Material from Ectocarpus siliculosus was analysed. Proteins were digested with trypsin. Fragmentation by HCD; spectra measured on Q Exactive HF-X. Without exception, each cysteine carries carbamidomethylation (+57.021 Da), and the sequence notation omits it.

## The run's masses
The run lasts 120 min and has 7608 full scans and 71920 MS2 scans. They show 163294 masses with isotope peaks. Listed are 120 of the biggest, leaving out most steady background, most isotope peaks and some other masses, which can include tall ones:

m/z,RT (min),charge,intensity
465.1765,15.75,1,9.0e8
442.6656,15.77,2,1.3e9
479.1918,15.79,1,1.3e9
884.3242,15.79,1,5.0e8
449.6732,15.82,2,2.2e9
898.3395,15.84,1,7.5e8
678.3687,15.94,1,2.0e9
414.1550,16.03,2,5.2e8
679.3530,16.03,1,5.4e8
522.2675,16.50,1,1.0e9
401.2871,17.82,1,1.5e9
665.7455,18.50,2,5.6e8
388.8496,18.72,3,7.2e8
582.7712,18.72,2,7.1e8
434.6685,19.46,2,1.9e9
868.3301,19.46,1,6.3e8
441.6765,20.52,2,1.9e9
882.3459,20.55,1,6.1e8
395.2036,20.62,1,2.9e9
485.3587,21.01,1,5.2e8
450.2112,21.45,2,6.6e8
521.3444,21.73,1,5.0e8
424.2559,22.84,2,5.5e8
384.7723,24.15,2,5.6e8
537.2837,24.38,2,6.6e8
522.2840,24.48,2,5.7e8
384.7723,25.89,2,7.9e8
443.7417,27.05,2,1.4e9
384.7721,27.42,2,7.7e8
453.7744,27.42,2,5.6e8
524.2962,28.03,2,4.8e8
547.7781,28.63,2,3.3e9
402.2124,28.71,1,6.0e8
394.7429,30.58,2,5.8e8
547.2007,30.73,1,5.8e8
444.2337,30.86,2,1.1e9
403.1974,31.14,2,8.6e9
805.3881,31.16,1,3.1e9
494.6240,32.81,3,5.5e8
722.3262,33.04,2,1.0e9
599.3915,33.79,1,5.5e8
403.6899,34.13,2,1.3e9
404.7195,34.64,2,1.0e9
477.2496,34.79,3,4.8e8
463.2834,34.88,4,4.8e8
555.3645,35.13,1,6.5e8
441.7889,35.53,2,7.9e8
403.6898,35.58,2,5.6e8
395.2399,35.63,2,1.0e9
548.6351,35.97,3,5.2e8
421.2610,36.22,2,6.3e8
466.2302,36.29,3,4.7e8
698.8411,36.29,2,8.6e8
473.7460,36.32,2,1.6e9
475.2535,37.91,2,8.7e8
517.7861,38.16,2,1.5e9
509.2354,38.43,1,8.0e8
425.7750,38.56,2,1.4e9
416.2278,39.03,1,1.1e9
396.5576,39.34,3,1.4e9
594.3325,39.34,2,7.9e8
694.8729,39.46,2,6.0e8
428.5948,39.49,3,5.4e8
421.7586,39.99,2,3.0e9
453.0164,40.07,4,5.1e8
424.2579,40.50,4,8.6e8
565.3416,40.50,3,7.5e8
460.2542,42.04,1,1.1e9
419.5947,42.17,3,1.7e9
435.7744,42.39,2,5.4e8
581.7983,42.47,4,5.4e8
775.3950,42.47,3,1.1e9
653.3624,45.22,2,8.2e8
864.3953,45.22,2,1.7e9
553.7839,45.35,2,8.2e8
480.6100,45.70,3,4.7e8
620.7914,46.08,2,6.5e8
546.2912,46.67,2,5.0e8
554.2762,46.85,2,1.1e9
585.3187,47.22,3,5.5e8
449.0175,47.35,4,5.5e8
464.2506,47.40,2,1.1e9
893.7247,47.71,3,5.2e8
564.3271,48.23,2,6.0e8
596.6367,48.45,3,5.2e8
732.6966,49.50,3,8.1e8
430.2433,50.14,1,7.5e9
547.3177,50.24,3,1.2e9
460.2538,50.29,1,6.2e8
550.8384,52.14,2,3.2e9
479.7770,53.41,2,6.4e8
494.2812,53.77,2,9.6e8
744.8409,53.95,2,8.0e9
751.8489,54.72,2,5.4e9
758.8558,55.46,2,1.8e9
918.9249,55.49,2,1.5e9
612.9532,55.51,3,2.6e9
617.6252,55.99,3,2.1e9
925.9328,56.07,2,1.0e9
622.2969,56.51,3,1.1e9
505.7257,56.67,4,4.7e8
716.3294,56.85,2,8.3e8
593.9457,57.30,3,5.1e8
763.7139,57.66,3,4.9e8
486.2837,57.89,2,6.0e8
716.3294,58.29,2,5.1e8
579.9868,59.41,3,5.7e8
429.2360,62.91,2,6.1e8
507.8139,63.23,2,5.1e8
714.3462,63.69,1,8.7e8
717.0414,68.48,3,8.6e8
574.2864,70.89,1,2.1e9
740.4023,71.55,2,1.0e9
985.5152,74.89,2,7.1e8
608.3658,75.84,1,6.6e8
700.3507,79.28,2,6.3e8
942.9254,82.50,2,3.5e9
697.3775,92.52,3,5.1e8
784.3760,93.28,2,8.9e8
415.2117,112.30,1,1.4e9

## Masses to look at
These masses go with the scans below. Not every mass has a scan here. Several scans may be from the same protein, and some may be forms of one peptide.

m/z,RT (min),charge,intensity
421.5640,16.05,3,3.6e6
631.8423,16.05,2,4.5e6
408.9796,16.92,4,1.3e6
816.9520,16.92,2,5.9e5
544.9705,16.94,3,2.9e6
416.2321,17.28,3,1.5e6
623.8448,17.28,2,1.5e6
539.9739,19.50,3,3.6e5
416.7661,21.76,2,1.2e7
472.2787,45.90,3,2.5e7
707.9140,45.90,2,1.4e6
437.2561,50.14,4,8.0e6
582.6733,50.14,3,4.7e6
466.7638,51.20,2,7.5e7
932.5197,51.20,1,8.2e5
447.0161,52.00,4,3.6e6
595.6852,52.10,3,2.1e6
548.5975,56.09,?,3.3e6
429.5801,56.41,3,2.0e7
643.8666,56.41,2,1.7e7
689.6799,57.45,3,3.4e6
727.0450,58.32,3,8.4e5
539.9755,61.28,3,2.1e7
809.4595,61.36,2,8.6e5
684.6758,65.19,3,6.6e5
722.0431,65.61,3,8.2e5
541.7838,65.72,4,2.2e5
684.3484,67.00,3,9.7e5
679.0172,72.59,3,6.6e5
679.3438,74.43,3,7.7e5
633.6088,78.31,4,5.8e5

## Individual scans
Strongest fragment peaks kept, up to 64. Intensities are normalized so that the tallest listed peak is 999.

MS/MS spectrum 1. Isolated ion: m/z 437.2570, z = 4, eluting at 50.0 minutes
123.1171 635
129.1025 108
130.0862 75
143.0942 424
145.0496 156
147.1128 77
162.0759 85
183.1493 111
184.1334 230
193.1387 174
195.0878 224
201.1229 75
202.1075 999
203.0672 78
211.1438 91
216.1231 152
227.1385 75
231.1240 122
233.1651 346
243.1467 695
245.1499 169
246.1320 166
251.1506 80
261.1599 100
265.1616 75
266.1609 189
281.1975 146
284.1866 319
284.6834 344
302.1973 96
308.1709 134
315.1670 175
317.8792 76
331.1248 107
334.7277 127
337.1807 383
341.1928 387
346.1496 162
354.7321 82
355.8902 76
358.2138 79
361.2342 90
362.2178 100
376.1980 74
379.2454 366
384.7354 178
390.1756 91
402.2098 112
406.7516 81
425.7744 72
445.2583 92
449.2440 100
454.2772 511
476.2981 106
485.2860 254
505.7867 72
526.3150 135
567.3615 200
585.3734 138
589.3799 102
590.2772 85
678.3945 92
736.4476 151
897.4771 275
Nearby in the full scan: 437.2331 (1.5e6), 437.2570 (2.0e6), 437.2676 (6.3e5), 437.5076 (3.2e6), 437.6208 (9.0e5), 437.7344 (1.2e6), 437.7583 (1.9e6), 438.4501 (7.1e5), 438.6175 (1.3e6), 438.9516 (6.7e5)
Best hit: KHIPLFISDQIIGHK
Confidence in the match: very high
Peak labels:
m/z 129.10: y1-H2O
m/z 130.09: y1-NH3
m/z 147.11: y1
m/z 266.16: b2
m/z 284.19: y5++
m/z 308.17: IGH internal
m/z 331.12: SDQ internal
m/z 341.19: y3
m/z 358.21: PLF internal
m/z 361.23: b3-H2O
m/z 362.22: b3-NH3
m/z 379.25: b3
m/z 449.24: y8++
m/z 454.28: y4
m/z 476.30: b4
m/z 505.79: y9++
m/z 567.36: y5
m/z 589.38: b5
m/z 678.39: y6-NH3
m/z 736.45: b6
m/z 897.48: y8

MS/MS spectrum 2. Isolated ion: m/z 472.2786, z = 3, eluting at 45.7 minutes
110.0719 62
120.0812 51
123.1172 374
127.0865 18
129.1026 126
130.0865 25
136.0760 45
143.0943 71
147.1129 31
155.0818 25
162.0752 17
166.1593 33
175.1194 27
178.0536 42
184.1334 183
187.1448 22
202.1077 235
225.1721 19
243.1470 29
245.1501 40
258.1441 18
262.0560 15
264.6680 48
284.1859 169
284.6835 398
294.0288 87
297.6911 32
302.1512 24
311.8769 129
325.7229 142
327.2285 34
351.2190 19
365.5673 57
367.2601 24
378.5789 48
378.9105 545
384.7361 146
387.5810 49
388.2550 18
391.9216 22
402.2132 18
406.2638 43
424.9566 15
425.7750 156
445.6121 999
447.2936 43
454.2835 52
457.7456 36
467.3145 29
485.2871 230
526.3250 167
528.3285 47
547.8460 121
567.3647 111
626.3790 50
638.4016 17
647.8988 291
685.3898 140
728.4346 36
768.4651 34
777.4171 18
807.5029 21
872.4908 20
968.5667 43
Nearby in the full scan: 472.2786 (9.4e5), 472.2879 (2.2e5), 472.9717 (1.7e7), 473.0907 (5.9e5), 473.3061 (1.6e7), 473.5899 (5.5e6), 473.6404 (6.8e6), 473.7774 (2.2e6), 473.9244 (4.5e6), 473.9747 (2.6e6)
Best hit: KGPFIAYHLLQK
Confidence in the match: high
Peak labels:
m/z 110.07: Imm-H
m/z 120.08: Imm-F
m/z 129.10: y1-H2O
m/z 130.09: y1-NH3
m/z 136.08: Imm-Y
m/z 147.11: y1
m/z 258.14: y2-NH3
m/z 388.26: y3
m/z 457.75: b8++
m/z 638.40: y5
m/z 777.42: b7
m/z 872.49: y7
m/z 968.57: y8-NH3

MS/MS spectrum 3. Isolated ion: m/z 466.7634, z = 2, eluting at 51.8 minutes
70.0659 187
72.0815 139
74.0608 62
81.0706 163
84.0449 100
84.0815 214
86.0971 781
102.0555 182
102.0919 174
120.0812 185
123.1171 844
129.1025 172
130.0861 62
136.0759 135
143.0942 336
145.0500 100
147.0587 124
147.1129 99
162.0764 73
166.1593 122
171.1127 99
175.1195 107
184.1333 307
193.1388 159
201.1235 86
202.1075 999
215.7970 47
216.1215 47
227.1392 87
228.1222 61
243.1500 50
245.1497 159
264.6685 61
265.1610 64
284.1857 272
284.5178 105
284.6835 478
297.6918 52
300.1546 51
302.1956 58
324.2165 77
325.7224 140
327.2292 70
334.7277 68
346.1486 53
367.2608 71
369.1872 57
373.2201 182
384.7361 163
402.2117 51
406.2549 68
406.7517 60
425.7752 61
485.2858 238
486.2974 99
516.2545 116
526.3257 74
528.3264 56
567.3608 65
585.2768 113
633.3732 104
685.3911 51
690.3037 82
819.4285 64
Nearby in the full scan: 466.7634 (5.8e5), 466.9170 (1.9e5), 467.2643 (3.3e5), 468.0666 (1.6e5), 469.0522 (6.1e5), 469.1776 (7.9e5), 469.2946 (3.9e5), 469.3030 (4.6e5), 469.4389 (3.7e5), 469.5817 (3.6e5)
Best hit: LGEFIPTR
Confidence in the match: very high
Peak labels:
m/z 70.07: Imm-P
m/z 74.06: Imm-T
m/z 84.04: Imm-E-H2O
m/z 86.10: Imm-L/I
m/z 102.06: Imm-E
m/z 120.08: Imm-F
m/z 171.11: b2
m/z 175.12: y1
m/z 300.15: b3
m/z 373.22: y3
m/z 486.30: y4
m/z 633.37: y5
m/z 819.43: y7

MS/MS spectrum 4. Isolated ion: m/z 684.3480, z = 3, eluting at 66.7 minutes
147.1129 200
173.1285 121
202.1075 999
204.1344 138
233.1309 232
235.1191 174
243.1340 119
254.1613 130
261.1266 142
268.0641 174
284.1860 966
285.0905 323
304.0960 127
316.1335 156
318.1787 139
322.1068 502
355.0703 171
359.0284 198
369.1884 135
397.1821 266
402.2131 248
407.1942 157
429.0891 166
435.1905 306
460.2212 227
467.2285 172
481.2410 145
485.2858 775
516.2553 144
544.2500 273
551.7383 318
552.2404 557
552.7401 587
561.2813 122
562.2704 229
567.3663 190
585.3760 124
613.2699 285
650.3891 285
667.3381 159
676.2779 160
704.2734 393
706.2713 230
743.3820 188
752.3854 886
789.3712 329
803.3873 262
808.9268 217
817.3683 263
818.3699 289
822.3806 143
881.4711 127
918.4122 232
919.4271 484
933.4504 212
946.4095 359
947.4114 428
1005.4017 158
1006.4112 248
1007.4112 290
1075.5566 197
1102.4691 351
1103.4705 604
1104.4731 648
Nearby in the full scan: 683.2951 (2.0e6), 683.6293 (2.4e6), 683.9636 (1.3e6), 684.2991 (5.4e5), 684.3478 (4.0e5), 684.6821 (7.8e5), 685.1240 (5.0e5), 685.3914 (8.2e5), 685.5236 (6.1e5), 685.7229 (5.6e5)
Best hit: SSM(+15.99)IIPSMIGHTISVYNGK
Confidence in the match: very high
Peak labels:
m/z 147.11: y1
m/z 204.13: y2
m/z 304.10: b3-H2O
m/z 318.18: y3
m/z 322.11: b3
m/z 407.19: a4
m/z 435.19: b4
m/z 481.24: y4
m/z 667.34: y6
m/z 743.38: y14-H2O++
m/z 752.39: y14++
m/z 808.93: y15++
m/z 881.47: y8
m/z 1075.56: y10

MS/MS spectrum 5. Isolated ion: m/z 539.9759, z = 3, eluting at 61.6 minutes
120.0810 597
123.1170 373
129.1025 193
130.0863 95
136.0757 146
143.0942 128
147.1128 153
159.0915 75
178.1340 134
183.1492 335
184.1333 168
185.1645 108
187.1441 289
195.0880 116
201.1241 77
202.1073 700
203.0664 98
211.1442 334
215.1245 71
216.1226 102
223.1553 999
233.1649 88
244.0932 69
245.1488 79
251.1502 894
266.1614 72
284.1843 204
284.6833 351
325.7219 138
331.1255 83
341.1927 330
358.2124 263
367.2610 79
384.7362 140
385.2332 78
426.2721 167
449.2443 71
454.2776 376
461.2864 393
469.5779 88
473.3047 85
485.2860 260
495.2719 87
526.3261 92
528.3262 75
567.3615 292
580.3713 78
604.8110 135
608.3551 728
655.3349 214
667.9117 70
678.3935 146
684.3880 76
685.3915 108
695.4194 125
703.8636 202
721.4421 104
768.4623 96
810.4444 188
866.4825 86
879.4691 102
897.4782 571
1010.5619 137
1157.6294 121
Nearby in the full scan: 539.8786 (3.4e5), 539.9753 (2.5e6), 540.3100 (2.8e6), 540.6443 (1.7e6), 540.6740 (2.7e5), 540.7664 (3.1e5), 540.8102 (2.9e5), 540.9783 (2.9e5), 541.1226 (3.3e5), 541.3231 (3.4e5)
Compared with scan 1, the neutral mass is about 128.09 Da lighter. Recurring here: scan 1's y1, y3, y4, y5, y5++, y8 and y8++. Moved by the same mass: that scan's b3 to 251.15 (b2 here), b5 to 461.29 (b4 here), b6 to 608.36 (b5 here).
Best hit: HIPLFISDQIIGHK
Confidence in the match: very high
Peak labels:
m/z 120.08: Imm-F
m/z 129.10: y1-H2O
m/z 130.09: y1-NH3
m/z 147.11: y1
m/z 183.15: IP-CO internal
m/z 195.09: GH internal
m/z 201.12: IS internal
m/z 203.07: SD internal
m/z 211.14: IP internal
m/z 223.16: a2
m/z 244.09: DQ internal
m/z 251.15: b2
m/z 266.16: y2-H2O
m/z 284.18: y5++
m/z 331.13: SDQ internal
m/z 341.19: y3
m/z 358.21: PLF internal
m/z 449.24: y8++
m/z 454.28: y4
m/z 461.29: b4
m/z 567.36: y5
m/z 608.36: b5
m/z 678.39: y6-NH3
m/z 684.39: y12++
m/z 695.42: y6
m/z 721.44: b6
m/z 810.44: y7
m/z 879.47: y8-H2O
m/z 897.48: y8
m/z 1010.56: y9
m/z 1157.63: y10

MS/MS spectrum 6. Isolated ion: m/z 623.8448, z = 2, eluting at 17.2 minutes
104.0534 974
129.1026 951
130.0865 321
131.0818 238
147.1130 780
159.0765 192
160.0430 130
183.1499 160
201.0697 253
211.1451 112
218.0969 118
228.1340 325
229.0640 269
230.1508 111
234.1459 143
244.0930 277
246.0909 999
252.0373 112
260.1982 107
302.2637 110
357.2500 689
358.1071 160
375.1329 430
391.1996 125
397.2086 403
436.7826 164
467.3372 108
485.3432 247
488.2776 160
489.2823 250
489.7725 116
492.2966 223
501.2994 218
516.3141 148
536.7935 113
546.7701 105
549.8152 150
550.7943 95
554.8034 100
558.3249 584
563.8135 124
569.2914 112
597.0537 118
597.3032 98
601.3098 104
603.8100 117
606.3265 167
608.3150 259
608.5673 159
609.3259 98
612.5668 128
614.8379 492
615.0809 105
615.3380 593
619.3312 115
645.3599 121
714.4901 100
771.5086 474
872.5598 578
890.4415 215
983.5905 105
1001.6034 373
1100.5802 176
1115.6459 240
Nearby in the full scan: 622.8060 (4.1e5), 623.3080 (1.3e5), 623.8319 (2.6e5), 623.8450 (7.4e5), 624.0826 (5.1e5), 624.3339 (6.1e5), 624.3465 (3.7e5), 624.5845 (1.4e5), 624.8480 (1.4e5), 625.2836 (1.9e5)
Best hit: MNETGTKKPIK
Confidence in the match: very high
Peak labels:
m/z 104.05: Imm-M
m/z 129.10: y1-H2O
m/z 130.09: y1-NH3
m/z 131.08: TG-CO internal
m/z 147.11: y1
m/z 159.08: TG internal
m/z 183.15: PI-CO internal
m/z 211.15: PI internal
m/z 218.10: a2
m/z 229.06: b2-NH3
m/z 230.15: TK internal
m/z 244.09: NE internal
m/z 246.09: b2
m/z 260.20: y2
m/z 357.25: y3
m/z 358.11: b3-NH3
m/z 375.13: b3
m/z 436.78: y8++
m/z 467.34: y4-H2O
m/z 485.34: y4
m/z 492.30: y9-H2O++
m/z 501.30: y9++
m/z 549.82: y10-NH3++
m/z 550.79: b10++
m/z 558.32: y10++
m/z 614.84: p-H2O++
m/z 615.34: p-NH3++
m/z 714.49: y6
m/z 771.51: y7
m/z 872.56: y8
m/z 890.44: b8
m/z 983.59: y9-H2O
m/z 1001.60: y9
m/z 1100.58: b10
m/z 1115.65: y10

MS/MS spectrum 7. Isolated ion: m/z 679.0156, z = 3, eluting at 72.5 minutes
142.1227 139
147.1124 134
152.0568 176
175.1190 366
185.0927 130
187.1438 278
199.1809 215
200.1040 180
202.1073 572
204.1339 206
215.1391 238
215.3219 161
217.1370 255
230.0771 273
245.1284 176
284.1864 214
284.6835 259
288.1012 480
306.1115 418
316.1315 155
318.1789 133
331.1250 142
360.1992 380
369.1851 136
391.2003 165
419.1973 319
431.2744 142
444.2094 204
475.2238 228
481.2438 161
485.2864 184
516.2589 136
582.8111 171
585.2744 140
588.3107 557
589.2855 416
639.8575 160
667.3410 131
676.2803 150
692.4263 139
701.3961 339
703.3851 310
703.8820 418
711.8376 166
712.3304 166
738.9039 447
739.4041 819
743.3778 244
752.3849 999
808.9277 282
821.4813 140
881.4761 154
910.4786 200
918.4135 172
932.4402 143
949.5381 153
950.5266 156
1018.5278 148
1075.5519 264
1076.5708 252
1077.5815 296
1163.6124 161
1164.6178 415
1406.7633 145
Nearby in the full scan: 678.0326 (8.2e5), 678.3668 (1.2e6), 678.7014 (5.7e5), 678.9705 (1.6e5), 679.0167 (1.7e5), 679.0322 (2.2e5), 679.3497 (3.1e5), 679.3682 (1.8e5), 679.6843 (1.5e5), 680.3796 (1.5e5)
Against scan 4, the neutral mass is about 16.00 Da lighter. Shared peaks include that scan's y2, y3, y4, y6, y8, y10, y14++ and y15++. Moved by the same mass: that scan's b3 to 306.11, b4 to 419.20.
Best hit: SSMIIPSMIGHTISVYNGK
Confidence in the match: very high
Peak labels:
m/z 147.11: y1
m/z 204.13: y2
m/z 288.10: b3-H2O
m/z 306.11: b3
m/z 316.13: PSM internal
m/z 318.18: y3
m/z 391.20: a4
m/z 419.20: b4
m/z 481.24: y4
m/z 667.34: y6
m/z 743.38: y14-H2O++
m/z 752.38: y14++
m/z 808.93: y15++
m/z 881.48: y8
m/z 1018.53: y9
m/z 1075.55: y10

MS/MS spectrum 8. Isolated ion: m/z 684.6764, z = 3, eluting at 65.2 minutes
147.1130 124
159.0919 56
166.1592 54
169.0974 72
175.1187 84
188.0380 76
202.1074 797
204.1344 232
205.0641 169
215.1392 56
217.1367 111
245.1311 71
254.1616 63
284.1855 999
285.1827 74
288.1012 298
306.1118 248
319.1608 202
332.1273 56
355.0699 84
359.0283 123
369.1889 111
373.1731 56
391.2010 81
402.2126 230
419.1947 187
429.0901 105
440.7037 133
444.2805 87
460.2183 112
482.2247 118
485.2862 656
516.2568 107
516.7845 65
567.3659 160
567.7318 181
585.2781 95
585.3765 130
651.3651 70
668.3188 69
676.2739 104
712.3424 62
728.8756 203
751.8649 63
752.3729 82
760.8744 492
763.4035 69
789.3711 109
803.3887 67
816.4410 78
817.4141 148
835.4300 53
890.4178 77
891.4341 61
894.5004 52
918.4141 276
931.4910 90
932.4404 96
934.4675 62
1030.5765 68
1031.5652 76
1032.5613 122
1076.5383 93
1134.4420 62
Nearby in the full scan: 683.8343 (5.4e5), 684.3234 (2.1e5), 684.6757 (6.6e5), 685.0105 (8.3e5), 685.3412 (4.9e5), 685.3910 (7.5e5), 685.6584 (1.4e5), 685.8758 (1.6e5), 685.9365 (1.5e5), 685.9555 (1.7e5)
Relative to scan 4, the neutral mass is about 0.99 Da heavier. Recurring here: scan 4's y1 and y2. Shifted by that mass: that scan's y3 to 319.16, y4 to 482.22, y6 to 668.32, y10 to 1076.54.
Best hit: SSMIIPSM(+15.99)IGHTISVYN(+0.98)GK
Confidence in the match: very high
Peak labels:
m/z 147.11: y1
m/z 204.13: y2
m/z 288.10: b3-H2O
m/z 306.11: b3
m/z 319.16: y3
m/z 332.13: PSM(+15.99) internal
m/z 391.20: a4
m/z 419.19: b4
m/z 482.22: y4
m/z 668.32: y6
m/z 712.34: y13++
m/z 728.88: y14-CH4SO++
m/z 751.86: y14-H2O++
m/z 752.37: y14-H2O++ isotope
m/z 760.87: y14++
m/z 763.40: y7-H2O
m/z 817.41: y15++
m/z 1076.54: y10

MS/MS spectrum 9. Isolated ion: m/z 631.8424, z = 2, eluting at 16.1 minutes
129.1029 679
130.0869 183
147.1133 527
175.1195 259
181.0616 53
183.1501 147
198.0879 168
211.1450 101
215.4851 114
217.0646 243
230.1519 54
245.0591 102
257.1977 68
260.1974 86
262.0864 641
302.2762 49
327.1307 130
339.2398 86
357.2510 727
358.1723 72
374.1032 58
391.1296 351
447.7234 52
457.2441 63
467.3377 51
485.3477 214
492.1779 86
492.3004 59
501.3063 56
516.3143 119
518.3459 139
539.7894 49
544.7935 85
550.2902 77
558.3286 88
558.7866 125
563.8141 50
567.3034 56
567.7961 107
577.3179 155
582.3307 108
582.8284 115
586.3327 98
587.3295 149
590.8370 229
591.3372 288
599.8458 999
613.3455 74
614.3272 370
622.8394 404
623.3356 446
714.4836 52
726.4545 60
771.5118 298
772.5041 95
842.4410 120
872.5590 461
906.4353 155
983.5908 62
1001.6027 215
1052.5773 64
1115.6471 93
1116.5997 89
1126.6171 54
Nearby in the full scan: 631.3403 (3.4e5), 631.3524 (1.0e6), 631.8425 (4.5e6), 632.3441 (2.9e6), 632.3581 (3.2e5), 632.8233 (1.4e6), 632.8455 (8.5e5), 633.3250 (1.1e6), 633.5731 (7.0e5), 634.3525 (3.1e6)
Compared with scan 6, this peptide measures about 16.00 Da heavier. The peaks in common include scan 6's y4, y6, y7, y8, y9, y9++, y10 and y10++. Moved by the same mass, divided by the ion's charge: that scan's b2 to 262.09, b3 to 391.13, b8 to 906.44, b10++ to 558.79.
Best hit: M(+15.99)NETGTKKPIK
Confidence in the match: very high
Peak labels:
m/z 129.10: y1-H2O
m/z 130.09: y1-NH3
m/z 147.11: y1
m/z 183.15: PI-CO internal
m/z 198.09: b2-CH4SO
m/z 211.15: PI internal
m/z 230.15: TK internal
m/z 245.06: b2-NH3
m/z 257.20: KK internal
m/z 260.20: y2
m/z 262.09: b2
m/z 327.13: b3-CH4SO
m/z 339.24: y3-H2O
m/z 357.25: y3
m/z 374.10: b3-NH3
m/z 391.13: b3
m/z 467.34: y4-H2O
m/z 485.35: y4
m/z 492.18: b4
m/z 492.30: y9-H2O++
m/z 501.31: y9++
m/z 558.33: y10++
m/z 558.79: b10++
m/z 599.85: p-CH4SO++
m/z 622.84: p-H2O++
m/z 623.34: p-NH3++
m/z 714.48: y6
m/z 771.51: y7
m/z 842.44: b8-CH4SO
m/z 872.56: y8
m/z 906.44: b8
m/z 983.59: y9-H2O
m/z 1001.60: y9
m/z 1052.58: b10-CH4SO
m/z 1115.65: y10

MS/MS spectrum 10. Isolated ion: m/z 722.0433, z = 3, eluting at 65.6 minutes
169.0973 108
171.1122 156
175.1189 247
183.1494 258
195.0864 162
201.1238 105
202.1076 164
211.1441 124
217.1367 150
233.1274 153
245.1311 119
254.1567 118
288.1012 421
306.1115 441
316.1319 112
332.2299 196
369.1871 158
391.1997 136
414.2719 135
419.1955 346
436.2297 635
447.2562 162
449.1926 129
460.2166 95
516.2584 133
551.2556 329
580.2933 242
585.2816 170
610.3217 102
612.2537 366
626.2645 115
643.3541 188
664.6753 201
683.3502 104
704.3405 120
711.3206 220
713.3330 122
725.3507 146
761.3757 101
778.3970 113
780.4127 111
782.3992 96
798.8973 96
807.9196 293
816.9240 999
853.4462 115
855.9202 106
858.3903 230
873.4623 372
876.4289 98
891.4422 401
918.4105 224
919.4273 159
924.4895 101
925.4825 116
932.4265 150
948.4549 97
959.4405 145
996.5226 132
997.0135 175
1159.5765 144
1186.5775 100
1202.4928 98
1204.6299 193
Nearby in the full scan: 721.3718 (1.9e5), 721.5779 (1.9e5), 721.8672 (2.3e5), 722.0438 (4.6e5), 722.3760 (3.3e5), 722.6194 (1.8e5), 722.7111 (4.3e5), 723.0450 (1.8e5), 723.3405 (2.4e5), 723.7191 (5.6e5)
Relative to scan 8, the neutral mass is about 112.10 Da heavier. The peaks in common include that scan's b3 and b4. Moved by the same mass, divided by the ion's charge: that scan's y14++ to 816.92 (y15++ here), y15++ to 873.46 (y16++ here).
Best hit: SSMIIPSMIGHTISVYN(+0.98)GKK
Confidence in the match: high
Peak labels:
m/z 288.10: b3-H2O
m/z 306.11: b3
m/z 316.13: PSM internal
m/z 332.23: y3
m/z 391.20: a4
m/z 419.20: b4
m/z 447.26: y4
m/z 610.32: y5
m/z 807.92: y15-H2O++
m/z 816.92: y15++
m/z 873.46: y16++
m/z 1204.63: y11

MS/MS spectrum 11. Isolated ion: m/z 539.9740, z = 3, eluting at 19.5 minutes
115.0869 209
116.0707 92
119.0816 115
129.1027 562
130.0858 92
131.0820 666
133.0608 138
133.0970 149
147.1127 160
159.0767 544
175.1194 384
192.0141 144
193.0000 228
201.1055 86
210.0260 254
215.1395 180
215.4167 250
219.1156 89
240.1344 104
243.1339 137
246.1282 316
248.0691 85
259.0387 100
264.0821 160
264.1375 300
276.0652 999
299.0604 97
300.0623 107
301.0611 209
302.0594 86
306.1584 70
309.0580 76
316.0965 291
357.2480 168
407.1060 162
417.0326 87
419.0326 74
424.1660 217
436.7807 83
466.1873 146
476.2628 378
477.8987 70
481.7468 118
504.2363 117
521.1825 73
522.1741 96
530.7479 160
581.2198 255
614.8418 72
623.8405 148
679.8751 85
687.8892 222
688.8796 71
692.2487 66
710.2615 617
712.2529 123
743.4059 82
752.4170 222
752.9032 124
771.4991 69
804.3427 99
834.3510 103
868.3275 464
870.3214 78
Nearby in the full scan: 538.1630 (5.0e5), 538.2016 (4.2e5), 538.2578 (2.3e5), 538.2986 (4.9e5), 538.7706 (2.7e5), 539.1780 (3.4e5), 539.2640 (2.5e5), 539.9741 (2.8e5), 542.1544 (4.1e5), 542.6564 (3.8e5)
Best hit: IEKMNETGTKKPIK selected as M+1
Confidence in the match: high
Peak labels:
m/z 129.10: y1-H2O
m/z 130.09: y1-NH3
m/z 147.11: y1
m/z 215.14: a2
m/z 243.13: b2
m/z 357.25: y3
m/z 436.78: y8++
m/z 614.84: y11-H2O++
m/z 623.84: y11++
m/z 687.89: y12++
m/z 743.41: y13-H2O++
m/z 752.42: y13++
m/z 771.50: y7

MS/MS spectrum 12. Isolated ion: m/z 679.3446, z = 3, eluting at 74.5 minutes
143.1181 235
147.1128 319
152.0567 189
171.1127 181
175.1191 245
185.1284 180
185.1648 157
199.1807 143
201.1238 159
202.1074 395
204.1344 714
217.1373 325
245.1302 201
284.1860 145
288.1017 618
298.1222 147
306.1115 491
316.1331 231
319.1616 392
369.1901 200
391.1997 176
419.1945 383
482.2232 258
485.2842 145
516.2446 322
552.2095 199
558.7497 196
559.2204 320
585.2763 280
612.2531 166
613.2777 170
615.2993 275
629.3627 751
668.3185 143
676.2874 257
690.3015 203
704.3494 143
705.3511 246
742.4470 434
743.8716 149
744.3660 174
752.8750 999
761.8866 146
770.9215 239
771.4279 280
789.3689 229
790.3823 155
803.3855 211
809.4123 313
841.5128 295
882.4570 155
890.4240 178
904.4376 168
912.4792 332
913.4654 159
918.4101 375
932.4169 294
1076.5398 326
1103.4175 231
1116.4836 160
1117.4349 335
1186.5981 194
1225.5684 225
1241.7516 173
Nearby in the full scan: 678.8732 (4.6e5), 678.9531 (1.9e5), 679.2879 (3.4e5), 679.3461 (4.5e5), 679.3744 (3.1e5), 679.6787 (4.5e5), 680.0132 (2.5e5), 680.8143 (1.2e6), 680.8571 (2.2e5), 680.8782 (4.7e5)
Compared with scan 7, this peptide measures about 0.99 Da heavier. Shared peaks include scan 7's b3, b4, y1 and y2. Shifted by that mass: scan 7's y3 to 319.16, y4 to 482.22, y6 to 668.32, y8 to 882.46, y10 to 1076.54.
Best hit: SSMIIPSMIGHTISVYN(+0.98)GK
Confidence in the match: very high
Peak labels:
m/z 147.11: y1
m/z 204.13: y2
m/z 288.10: b3-H2O
m/z 298.12: PSM-H2O internal
m/z 306.11: b3
m/z 316.13: PSM internal
m/z 319.16: y3
m/z 391.20: a4
m/z 419.19: b4
m/z 482.22: y4
m/z 668.32: y6
m/z 704.35: y13++
m/z 743.87: y14-H2O++
m/z 744.37: y14-NH3++
m/z 752.88: y14++
m/z 809.41: y15++
m/z 882.46: y8
m/z 1076.54: y10

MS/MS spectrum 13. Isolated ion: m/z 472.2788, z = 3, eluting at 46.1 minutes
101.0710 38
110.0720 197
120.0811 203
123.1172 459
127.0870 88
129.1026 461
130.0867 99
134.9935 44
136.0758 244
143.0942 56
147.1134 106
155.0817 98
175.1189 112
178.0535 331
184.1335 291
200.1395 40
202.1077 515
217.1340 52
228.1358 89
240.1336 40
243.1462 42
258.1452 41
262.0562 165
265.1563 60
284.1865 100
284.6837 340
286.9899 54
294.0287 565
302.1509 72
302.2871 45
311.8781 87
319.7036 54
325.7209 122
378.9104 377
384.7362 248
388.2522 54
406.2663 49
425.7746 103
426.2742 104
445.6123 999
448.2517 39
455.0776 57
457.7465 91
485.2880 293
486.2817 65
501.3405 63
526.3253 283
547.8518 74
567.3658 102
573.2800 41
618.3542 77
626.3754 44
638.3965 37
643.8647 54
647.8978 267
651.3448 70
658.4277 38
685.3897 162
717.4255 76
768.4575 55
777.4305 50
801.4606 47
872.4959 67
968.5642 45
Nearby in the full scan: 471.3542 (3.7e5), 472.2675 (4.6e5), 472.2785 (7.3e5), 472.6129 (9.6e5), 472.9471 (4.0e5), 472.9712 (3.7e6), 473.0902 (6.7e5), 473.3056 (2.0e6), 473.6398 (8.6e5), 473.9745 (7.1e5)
The same precursor as scan 2 and at about the same time. Recurring here: scan 2's b7, b8++, y1, y3, y5 and y7.
Best hit: KGPFIAYHLLQK
Confidence in the match: very high
Peak labels:
m/z 101.07: Imm-Q
m/z 110.07: Imm-H
m/z 120.08: Imm-F
m/z 129.10: y1-H2O
m/z 130.09: y1-NH3
m/z 136.08: Imm-Y
m/z 147.11: y1
m/z 258.15: y2-NH3
m/z 319.70: y5++
m/z 388.25: y3
m/z 457.75: b8++
m/z 501.34: y4
m/z 638.40: y5
m/z 643.86: y11++
m/z 777.43: b7
m/z 801.46: y6
m/z 872.50: y7
m/z 968.56: y8-NH3

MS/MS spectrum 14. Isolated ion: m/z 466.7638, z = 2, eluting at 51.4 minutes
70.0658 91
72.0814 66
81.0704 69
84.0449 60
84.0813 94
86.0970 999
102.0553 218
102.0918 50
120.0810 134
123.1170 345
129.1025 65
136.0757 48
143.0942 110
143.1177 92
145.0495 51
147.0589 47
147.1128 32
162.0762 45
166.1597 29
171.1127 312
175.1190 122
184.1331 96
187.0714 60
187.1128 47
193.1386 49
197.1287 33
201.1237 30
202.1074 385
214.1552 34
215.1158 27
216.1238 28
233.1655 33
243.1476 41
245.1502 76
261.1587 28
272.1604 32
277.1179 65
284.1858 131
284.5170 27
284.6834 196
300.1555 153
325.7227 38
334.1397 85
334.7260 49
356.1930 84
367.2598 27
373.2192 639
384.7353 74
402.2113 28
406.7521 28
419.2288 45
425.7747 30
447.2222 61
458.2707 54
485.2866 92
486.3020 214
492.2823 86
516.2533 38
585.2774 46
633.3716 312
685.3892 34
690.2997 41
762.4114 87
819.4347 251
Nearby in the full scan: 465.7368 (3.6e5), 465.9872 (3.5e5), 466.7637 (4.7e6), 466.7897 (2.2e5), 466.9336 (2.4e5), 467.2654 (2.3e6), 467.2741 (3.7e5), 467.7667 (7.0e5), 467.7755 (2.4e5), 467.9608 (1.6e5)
Same precursor as scan 3 and at about the same time. The peaks in common include that scan's b2, b3, y1, y3, y4, y5 and y7.
Best hit: LGEFIPTR
Confidence in the match: very high
Peak labels:
m/z 70.07: Imm-P
m/z 84.04: Imm-E-H2O
m/z 86.10: Imm-L/I
m/z 102.06: Imm-E
m/z 120.08: Imm-F
m/z 143.12: a2
m/z 171.11: b2
m/z 175.12: y1
m/z 187.07: GE internal
m/z 233.17: FI-CO internal
m/z 261.16: FI internal
m/z 272.16: a3
m/z 277.12: EF internal
m/z 300.16: b3
m/z 334.14: GEF internal
m/z 356.19: y3-NH3
m/z 373.22: y3
m/z 419.23: a4
m/z 447.22: b4
m/z 486.30: y4
m/z 633.37: y5
m/z 762.41: y6
m/z 819.43: y7

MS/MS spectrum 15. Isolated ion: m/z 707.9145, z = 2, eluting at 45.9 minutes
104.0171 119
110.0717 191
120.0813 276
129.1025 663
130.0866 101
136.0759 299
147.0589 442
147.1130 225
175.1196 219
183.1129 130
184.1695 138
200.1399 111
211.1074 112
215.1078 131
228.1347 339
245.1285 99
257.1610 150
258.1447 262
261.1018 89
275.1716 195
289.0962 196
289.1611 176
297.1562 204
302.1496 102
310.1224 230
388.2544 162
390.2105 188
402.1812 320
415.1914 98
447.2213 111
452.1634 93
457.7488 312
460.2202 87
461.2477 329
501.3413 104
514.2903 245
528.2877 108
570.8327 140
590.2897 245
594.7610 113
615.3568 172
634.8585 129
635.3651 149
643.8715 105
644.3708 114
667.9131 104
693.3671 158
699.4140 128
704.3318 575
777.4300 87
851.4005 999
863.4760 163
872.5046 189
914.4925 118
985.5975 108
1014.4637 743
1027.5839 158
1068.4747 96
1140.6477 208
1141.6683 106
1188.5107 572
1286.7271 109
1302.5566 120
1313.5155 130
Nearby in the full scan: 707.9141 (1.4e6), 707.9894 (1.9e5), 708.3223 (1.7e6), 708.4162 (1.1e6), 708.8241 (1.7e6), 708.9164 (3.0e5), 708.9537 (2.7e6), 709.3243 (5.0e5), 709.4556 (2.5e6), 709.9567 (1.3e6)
The same neutral mass as scan 13, in a different charge state and at about the same time. Shared peaks include that scan's b7, b8++, y1, y3, y4, y7 and y11++.
Best hit: KGPFIAYHLLQK
Confidence in the match: very high
Peak labels:
m/z 110.07: Imm-H
m/z 120.08: Imm-F
m/z 129.10: y1-H2O
m/z 130.09: y1-NH3
m/z 136.08: Imm-Y
m/z 147.11: y1
m/z 257.16: y2-H2O
m/z 258.14: y2-NH3
m/z 275.17: y2
m/z 302.15: GPF internal
m/z 388.25: y3
m/z 457.75: b8++
m/z 501.34: y4
m/z 514.29: b9++
m/z 570.83: b10++
m/z 615.36: y10++
m/z 634.86: b11++
m/z 635.37: b11++ isotope
m/z 643.87: y11++
m/z 644.37: y11++ isotope
m/z 777.43: b7
m/z 872.50: y7
m/z 914.49: b8
m/z 985.60: y8
m/z 1027.58: b9
m/z 1140.65: b10
m/z 1286.73: y11

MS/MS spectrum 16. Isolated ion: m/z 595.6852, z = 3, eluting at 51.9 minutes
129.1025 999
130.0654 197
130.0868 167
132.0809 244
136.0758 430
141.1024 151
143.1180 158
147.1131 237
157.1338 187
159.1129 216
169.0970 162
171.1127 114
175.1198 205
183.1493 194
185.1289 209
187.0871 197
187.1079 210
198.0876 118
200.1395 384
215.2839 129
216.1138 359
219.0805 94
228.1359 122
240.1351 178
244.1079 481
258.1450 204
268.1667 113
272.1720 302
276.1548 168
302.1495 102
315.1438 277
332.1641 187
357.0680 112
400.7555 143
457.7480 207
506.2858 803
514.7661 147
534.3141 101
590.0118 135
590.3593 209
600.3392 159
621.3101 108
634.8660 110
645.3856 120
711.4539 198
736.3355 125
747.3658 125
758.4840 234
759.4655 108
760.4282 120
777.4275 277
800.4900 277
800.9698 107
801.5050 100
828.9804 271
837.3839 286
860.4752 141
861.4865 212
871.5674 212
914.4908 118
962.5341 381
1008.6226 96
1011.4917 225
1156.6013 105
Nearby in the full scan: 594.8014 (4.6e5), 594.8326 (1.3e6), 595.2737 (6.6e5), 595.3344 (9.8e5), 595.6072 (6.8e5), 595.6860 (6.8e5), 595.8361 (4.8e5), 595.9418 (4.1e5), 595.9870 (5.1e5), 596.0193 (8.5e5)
Compared with scan 13, the neutral mass is about 370.22 Da heavier. Recurring here: scan 13's b7, b8++ and y1. Shifted by that mass, divided by the ion's charge: that scan's y3 to 758.48 (y6 here), y4 to 871.57 (y7 here), y5 to 1008.62 (y8 here), y11++ to 828.98 (y14++ here).
Best hit: KGPFIAYHLLQKIEK
Confidence in the match: very high
Peak labels:
m/z 129.10: y1-H2O
m/z 130.09: y1-NH3
m/z 136.08: Imm-Y
m/z 147.11: y1
m/z 169.10: b2-NH3
m/z 258.15: y2-H2O
m/z 272.17: b5++
m/z 276.15: y2
m/z 302.15: GPF internal
m/z 457.75: b8++
m/z 590.01: p-NH3+++
m/z 634.87: b11++
m/z 645.39: y5
m/z 758.48: y6
m/z 777.43: b7
m/z 828.98: y14++
m/z 871.57: y7
m/z 914.49: b8
m/z 1008.62: y8

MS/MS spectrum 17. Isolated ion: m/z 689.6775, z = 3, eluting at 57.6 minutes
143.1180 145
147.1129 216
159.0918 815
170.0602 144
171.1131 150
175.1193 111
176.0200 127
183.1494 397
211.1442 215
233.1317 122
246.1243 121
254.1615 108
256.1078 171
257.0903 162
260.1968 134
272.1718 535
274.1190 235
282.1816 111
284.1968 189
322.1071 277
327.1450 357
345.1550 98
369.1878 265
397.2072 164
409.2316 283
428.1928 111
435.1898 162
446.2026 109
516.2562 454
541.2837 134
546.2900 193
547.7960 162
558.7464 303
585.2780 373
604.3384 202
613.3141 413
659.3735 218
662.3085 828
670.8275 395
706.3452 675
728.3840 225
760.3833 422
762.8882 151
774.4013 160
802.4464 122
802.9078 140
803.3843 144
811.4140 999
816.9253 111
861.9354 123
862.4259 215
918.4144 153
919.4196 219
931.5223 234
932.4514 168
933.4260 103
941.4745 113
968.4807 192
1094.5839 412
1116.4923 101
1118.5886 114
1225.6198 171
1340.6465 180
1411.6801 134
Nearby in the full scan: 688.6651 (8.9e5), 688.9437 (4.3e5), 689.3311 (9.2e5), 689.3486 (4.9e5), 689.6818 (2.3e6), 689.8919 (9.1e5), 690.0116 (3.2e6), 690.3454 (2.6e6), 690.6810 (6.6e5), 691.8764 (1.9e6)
Relative to scan 4, the neutral mass is about 15.99 Da heavier. The peaks in common include that scan's b3, b4 and y1. Shifted by that mass, divided by the ion's charge: scan 4's y14++ to 760.38, y15++ to 816.93.
Best hit: SSM(+15.99)IIPSM(+15.99)IGHTISVYNGK
Confidence in the match: high
Peak labels:
m/z 147.11: y1
m/z 322.11: b3
m/z 435.19: b4
m/z 728.38: y14-CH4SO++
m/z 760.38: y14++
m/z 816.93: y15++
m/z 932.45: b17++

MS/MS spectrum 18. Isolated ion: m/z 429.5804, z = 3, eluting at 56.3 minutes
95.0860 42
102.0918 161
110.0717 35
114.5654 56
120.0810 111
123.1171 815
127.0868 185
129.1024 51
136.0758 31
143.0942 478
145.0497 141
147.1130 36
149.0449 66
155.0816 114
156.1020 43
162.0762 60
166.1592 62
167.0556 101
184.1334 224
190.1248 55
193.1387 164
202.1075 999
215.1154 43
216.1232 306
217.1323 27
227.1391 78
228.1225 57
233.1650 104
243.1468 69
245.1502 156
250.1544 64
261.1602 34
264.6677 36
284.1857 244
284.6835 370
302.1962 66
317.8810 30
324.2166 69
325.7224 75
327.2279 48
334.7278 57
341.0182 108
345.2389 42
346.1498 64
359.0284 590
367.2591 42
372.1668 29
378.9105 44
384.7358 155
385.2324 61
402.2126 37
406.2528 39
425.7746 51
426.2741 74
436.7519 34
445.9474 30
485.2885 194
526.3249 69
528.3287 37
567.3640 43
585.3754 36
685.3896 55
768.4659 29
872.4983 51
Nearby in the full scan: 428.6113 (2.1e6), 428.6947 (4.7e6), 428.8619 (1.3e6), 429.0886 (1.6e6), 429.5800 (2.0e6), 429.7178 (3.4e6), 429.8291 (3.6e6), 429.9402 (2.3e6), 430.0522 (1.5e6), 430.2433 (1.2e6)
Best hit: GPFIAYHLLQK
Confidence in the match: high
Peak labels:
m/z 110.07: Imm-H
m/z 120.08: Imm-F
m/z 127.09: a2
m/z 129.10: y1-H2O
m/z 136.08: Imm-Y
m/z 147.11: y1
m/z 155.08: b2
m/z 436.75: y7++
m/z 872.50: y7

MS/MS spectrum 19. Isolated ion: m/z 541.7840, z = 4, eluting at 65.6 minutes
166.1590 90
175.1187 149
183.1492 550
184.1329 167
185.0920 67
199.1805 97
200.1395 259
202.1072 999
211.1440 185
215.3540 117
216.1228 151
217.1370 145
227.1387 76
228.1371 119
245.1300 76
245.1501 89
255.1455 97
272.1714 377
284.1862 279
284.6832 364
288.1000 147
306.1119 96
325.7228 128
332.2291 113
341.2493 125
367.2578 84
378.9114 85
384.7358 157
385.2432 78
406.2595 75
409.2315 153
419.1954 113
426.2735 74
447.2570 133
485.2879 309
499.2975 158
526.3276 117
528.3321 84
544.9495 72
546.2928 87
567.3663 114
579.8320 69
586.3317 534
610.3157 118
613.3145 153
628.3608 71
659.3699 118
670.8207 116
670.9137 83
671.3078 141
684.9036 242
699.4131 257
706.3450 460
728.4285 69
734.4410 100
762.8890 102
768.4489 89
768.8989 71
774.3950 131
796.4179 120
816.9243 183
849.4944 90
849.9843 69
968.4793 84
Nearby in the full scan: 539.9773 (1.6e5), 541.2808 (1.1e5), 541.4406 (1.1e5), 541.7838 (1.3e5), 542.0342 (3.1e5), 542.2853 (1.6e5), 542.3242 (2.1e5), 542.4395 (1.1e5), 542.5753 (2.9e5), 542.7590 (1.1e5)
The same neutral mass as scan 10, at another charge and at about the same time. Shared peaks include scan 10's b3, b4, y3, y4, y5 and y15++.
Best hit: SSMIIPSMIGHTISVYN(+0.98)GKK
Confidence in the match: high
Peak labels:
m/z 288.10: b3-H2O
m/z 306.11: b3
m/z 332.23: y3
m/z 419.20: b4
m/z 447.26: y4
m/z 544.95: y15+++
m/z 610.32: y5
m/z 659.37: y12++
m/z 768.90: b15-H2O++
m/z 796.42: y7
m/z 816.92: y15++

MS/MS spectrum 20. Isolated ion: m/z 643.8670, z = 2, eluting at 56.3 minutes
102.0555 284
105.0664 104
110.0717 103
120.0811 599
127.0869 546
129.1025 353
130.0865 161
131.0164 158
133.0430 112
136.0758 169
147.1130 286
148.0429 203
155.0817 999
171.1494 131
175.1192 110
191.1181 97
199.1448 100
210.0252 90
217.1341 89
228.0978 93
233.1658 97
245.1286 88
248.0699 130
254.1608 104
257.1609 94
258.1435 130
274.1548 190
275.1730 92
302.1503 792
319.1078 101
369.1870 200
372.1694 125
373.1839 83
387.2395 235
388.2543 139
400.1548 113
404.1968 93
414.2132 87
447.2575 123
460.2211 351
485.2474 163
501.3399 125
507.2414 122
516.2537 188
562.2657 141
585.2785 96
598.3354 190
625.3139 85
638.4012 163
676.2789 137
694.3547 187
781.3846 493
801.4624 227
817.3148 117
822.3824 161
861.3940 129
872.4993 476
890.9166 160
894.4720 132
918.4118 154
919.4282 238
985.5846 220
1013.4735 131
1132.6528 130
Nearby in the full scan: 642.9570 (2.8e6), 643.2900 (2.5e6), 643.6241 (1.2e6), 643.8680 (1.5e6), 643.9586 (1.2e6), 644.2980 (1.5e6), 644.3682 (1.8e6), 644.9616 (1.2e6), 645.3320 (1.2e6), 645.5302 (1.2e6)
Same neutral mass as scan 18, at another charge and at about the same time. The peaks in common include scan 18's b2, y1 and y7.
Best hit: GPFIAYHLLQK
Confidence in the match: very high
Peak labels:
m/z 110.07: Imm-H
m/z 120.08: Imm-F
m/z 127.09: a2
m/z 129.10: y1-H2O
m/z 130.09: y1-NH3
m/z 136.08: Imm-Y
m/z 147.11: y1
m/z 155.08: b2
m/z 217.13: PF-CO internal
m/z 245.13: PF internal
m/z 257.16: y2-H2O
m/z 258.14: y2-NH3
m/z 274.15: a3
m/z 275.17: y2
m/z 302.15: b3
m/z 372.17: AYH internal
m/z 388.25: y3
m/z 414.21: YHL internal
m/z 485.25: IAYH internal
m/z 501.34: y4
m/z 638.40: y5
m/z 801.46: y6
m/z 872.50: y7
m/z 985.58: y8
m/z 1132.65: y9

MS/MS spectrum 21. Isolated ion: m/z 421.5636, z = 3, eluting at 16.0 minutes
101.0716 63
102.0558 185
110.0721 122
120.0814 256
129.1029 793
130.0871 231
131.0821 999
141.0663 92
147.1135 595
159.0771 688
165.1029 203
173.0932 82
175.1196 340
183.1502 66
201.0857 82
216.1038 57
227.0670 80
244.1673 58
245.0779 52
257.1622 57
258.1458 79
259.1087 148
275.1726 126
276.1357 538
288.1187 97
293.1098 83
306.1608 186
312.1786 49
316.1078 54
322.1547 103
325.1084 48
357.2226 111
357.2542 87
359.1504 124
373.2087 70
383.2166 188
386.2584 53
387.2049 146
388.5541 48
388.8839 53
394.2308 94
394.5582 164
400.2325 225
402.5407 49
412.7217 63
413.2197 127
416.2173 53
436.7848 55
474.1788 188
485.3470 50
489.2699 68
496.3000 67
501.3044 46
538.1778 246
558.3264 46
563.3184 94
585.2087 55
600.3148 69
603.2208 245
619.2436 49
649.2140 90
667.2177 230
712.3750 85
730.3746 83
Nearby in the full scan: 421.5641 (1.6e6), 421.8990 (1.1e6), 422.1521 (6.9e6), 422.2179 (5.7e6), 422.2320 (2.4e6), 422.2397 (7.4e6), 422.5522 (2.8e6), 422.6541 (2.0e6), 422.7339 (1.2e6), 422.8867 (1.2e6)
The same neutral mass as scan 9, at another charge and at about the same time. Recurring here: that scan's y1, y3, y4, y9++ and y10++.
Best hit: M(+15.99)NETGTKKPIK
Confidence in the match: high
Peak labels:
m/z 102.06: Imm-E
m/z 129.10: y1-H2O
m/z 130.09: y1-NH3
m/z 147.11: y1
m/z 357.25: y3
m/z 386.26: y7++
m/z 400.23: p-CH4SO+++
m/z 436.78: y8++
m/z 485.35: y4
m/z 501.30: y9++
m/z 558.33: y10++

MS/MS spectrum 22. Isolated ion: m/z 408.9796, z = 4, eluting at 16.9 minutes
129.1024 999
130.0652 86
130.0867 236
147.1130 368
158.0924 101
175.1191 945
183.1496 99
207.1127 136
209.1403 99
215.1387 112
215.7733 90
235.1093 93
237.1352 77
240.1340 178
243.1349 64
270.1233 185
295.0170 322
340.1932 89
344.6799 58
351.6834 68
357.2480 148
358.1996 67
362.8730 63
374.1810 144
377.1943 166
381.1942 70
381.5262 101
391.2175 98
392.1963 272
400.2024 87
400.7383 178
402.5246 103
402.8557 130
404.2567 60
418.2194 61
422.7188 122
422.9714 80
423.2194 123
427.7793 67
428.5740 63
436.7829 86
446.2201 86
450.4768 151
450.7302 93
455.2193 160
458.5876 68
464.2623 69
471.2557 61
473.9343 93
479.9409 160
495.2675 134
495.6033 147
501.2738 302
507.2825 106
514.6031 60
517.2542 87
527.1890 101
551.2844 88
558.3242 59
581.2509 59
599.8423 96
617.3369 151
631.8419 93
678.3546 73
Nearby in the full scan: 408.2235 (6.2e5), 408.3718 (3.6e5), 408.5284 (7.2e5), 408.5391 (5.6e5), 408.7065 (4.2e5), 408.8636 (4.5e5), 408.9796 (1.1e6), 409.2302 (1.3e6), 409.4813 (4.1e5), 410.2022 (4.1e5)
Compared with scan 9, the neutral mass is about 370.22 Da heavier. Recurring here: that scan's y1, y3 and y10++.
Best hit: IEKM(+15.99)NETGTKKPIK
Confidence in the match: very high
Peak labels:
m/z 129.10: y1-H2O
m/z 130.09: y1-NH3
m/z 147.11: y1
m/z 215.14: a2
m/z 243.13: b2
m/z 357.25: y3
m/z 427.78: y8-H2O++
m/z 436.78: y8++
m/z 464.26: y12+++
m/z 507.28: y13+++
m/z 558.32: y10++
m/z 599.84: y11-CH4SO++
m/z 631.84: y11++
m/z 678.35: b12-H2O++

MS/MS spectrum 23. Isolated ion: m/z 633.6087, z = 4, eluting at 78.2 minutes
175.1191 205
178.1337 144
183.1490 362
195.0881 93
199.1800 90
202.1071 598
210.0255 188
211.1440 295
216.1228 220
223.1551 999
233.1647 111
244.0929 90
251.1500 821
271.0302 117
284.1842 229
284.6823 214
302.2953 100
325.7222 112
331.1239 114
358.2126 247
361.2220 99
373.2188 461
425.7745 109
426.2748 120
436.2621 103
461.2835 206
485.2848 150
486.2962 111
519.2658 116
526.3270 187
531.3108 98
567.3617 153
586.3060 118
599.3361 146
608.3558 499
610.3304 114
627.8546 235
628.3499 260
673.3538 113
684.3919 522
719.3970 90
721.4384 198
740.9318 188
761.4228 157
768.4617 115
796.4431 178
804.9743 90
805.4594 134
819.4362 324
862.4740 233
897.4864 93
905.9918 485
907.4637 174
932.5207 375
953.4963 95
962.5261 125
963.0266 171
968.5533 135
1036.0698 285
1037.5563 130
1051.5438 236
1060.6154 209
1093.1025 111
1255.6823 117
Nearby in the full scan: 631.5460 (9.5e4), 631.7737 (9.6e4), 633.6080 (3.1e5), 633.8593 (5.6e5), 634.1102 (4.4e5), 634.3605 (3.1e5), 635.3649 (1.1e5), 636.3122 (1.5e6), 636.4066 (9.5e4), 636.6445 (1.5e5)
Compared with scan 5, this peptide measures about 913.50 Da heavier. The peaks in common include scan 5's b2, b4, b5 and b6. Moved by the same mass, divided by the ion's charge: scan 5's y1 to 1060.62 (y9 here), y5++ to 740.93 (y13++ here), y8++ to 905.99 (y16++ here).
Best hit: HIPLFISDQIIGHKLGEFIPTR
Confidence in the match: very high
Peak labels:
m/z 175.12: y1
m/z 183.15: IP-CO internal
m/z 195.09: GH internal
m/z 211.14: IP internal
m/z 223.16: a2
m/z 244.09: DQ internal
m/z 251.15: b2
m/z 331.12: SDQ internal
m/z 358.21: PLF internal
m/z 361.22: b6++
m/z 373.22: y3
m/z 461.28: b4
m/z 486.30: y4
m/z 599.34: y10++
m/z 608.36: b5
m/z 627.85: y11++
m/z 673.35: PLFISD internal
m/z 684.39: y12++
m/z 721.44: b6
m/z 740.93: y13++
m/z 796.44: y14-NH3++
m/z 804.97: y14++
m/z 819.44: y7
m/z 862.47: y15++
m/z 897.49: y16-NH3++
m/z 905.99: y16++
m/z 932.52: y8
m/z 962.53: y17++
m/z 963.03: y17++ isotope
m/z 1036.07: y18++
m/z 1051.54: b9
m/z 1060.62: y9

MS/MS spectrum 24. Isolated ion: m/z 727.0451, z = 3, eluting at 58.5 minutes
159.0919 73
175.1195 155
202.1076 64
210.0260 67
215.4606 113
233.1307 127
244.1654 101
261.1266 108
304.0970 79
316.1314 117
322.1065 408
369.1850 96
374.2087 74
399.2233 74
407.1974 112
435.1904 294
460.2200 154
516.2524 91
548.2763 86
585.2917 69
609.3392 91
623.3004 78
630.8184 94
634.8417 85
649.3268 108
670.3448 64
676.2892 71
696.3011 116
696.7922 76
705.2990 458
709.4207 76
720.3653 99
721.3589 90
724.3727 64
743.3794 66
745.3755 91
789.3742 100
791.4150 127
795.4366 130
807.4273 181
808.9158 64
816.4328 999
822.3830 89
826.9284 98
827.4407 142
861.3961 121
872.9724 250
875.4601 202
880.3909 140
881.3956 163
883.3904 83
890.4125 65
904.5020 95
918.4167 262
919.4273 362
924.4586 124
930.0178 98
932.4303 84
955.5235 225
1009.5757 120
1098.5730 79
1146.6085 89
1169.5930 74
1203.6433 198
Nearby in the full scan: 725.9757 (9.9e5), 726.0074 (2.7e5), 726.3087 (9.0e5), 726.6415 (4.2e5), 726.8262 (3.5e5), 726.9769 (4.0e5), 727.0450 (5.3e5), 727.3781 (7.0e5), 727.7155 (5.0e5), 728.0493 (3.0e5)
Relative to scan 17, the neutral mass is about 112.10 Da heavier. Recurring here: that scan's b3 and b4. Moved by the same mass, divided by the ion's charge: scan 17's y14++ to 816.43 (y15++ here), y15++ to 872.97 (y16++ here).
Best hit: SSM(+15.99)IIPSMIGHTISVYNGKK
Confidence in the match: high
Peak labels:
m/z 304.10: b3-H2O
m/z 316.13: PSM internal
m/z 322.11: b3
m/z 374.21: M(+15.99)II internal
m/z 407.20: a4
m/z 435.19: b4
m/z 548.28: b5
m/z 609.34: y5
m/z 623.30: PSMIGH internal
m/z 721.36: p-NH3+++
m/z 795.44: y7
m/z 807.43: y15-H2O++
m/z 816.43: y15++
m/z 872.97: y16++
m/z 924.46: b17++
m/z 1009.58: y9
m/z 1146.61: y10
m/z 1203.64: y11

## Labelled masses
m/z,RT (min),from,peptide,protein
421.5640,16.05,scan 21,M(+15.99)NETGTKKPIK,rps19
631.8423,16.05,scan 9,M(+15.99)NETGTKKPIK,rps19
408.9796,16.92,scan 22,IEKM(+15.99)NETGTKKPIK,rps19
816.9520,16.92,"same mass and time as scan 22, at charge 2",IEKM(+15.99)NETGTKKPIK,rps19
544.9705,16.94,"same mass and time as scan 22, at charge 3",IEKM(+15.99)NETGTKKPIK,rps19
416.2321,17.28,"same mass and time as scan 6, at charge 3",MNETGTKKPIK,rps19
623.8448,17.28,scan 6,MNETGTKKPIK,rps19
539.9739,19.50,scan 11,IEKMNETGTKKPIK selected as M+1,rps19
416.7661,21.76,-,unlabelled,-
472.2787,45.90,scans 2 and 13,KGPFIAYHLLQK,rps19
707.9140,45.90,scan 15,KGPFIAYHLLQK,rps19
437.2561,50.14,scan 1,KHIPLFISDQIIGHK,rps19
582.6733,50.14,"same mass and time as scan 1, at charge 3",KHIPLFISDQIIGHK,rps19
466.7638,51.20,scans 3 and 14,LGEFIPTR,rps19
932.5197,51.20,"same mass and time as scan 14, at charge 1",LGEFIPTR,rps19
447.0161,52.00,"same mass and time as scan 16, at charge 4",KGPFIAYHLLQKIEK,rps19
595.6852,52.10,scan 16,KGPFIAYHLLQKIEK,rps19
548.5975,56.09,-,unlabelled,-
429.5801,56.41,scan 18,GPFIAYHLLQK,rps19
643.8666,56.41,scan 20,GPFIAYHLLQK,rps19
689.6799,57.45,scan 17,SSM(+15.99)IIPSM(+15.99)IGHTISVYNGK,rps19
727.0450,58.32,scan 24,SSM(+15.99)IIPSMIGHTISVYNGKK,rps19
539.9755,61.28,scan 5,HIPLFISDQIIGHK,rps19
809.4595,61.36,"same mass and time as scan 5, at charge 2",HIPLFISDQIIGHK,rps19
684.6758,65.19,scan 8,SSMIIPSM(+15.99)IGHTISVYN(+0.98)GK,rps19
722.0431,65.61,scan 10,SSMIIPSMIGHTISVYN(+0.98)GKK,rps19
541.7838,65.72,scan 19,SSMIIPSMIGHTISVYN(+0.98)GKK,rps19
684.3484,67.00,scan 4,SSM(+15.99)IIPSMIGHTISVYNGK,rps19
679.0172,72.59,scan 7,SSMIIPSMIGHTISVYNGK,rps19
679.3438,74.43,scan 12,SSMIIPSMIGHTISVYN(+0.98)GK,rps19
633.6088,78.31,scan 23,HIPLFISDQIIGHKLGEFIPTR,rps19

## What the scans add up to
- Scans 1, 2, 3, 4, 5, 6, 7, 8, 9, 10, 11, 12, 13, 14, 15, 16, 17, 18, 19, 20, 21, 22, 23 and 24: 11 peptides of Small ribosomal subunit protein uS19c (rps19, D1J748). These scans cover residues 7-32 and 37-78 of its 94 residues.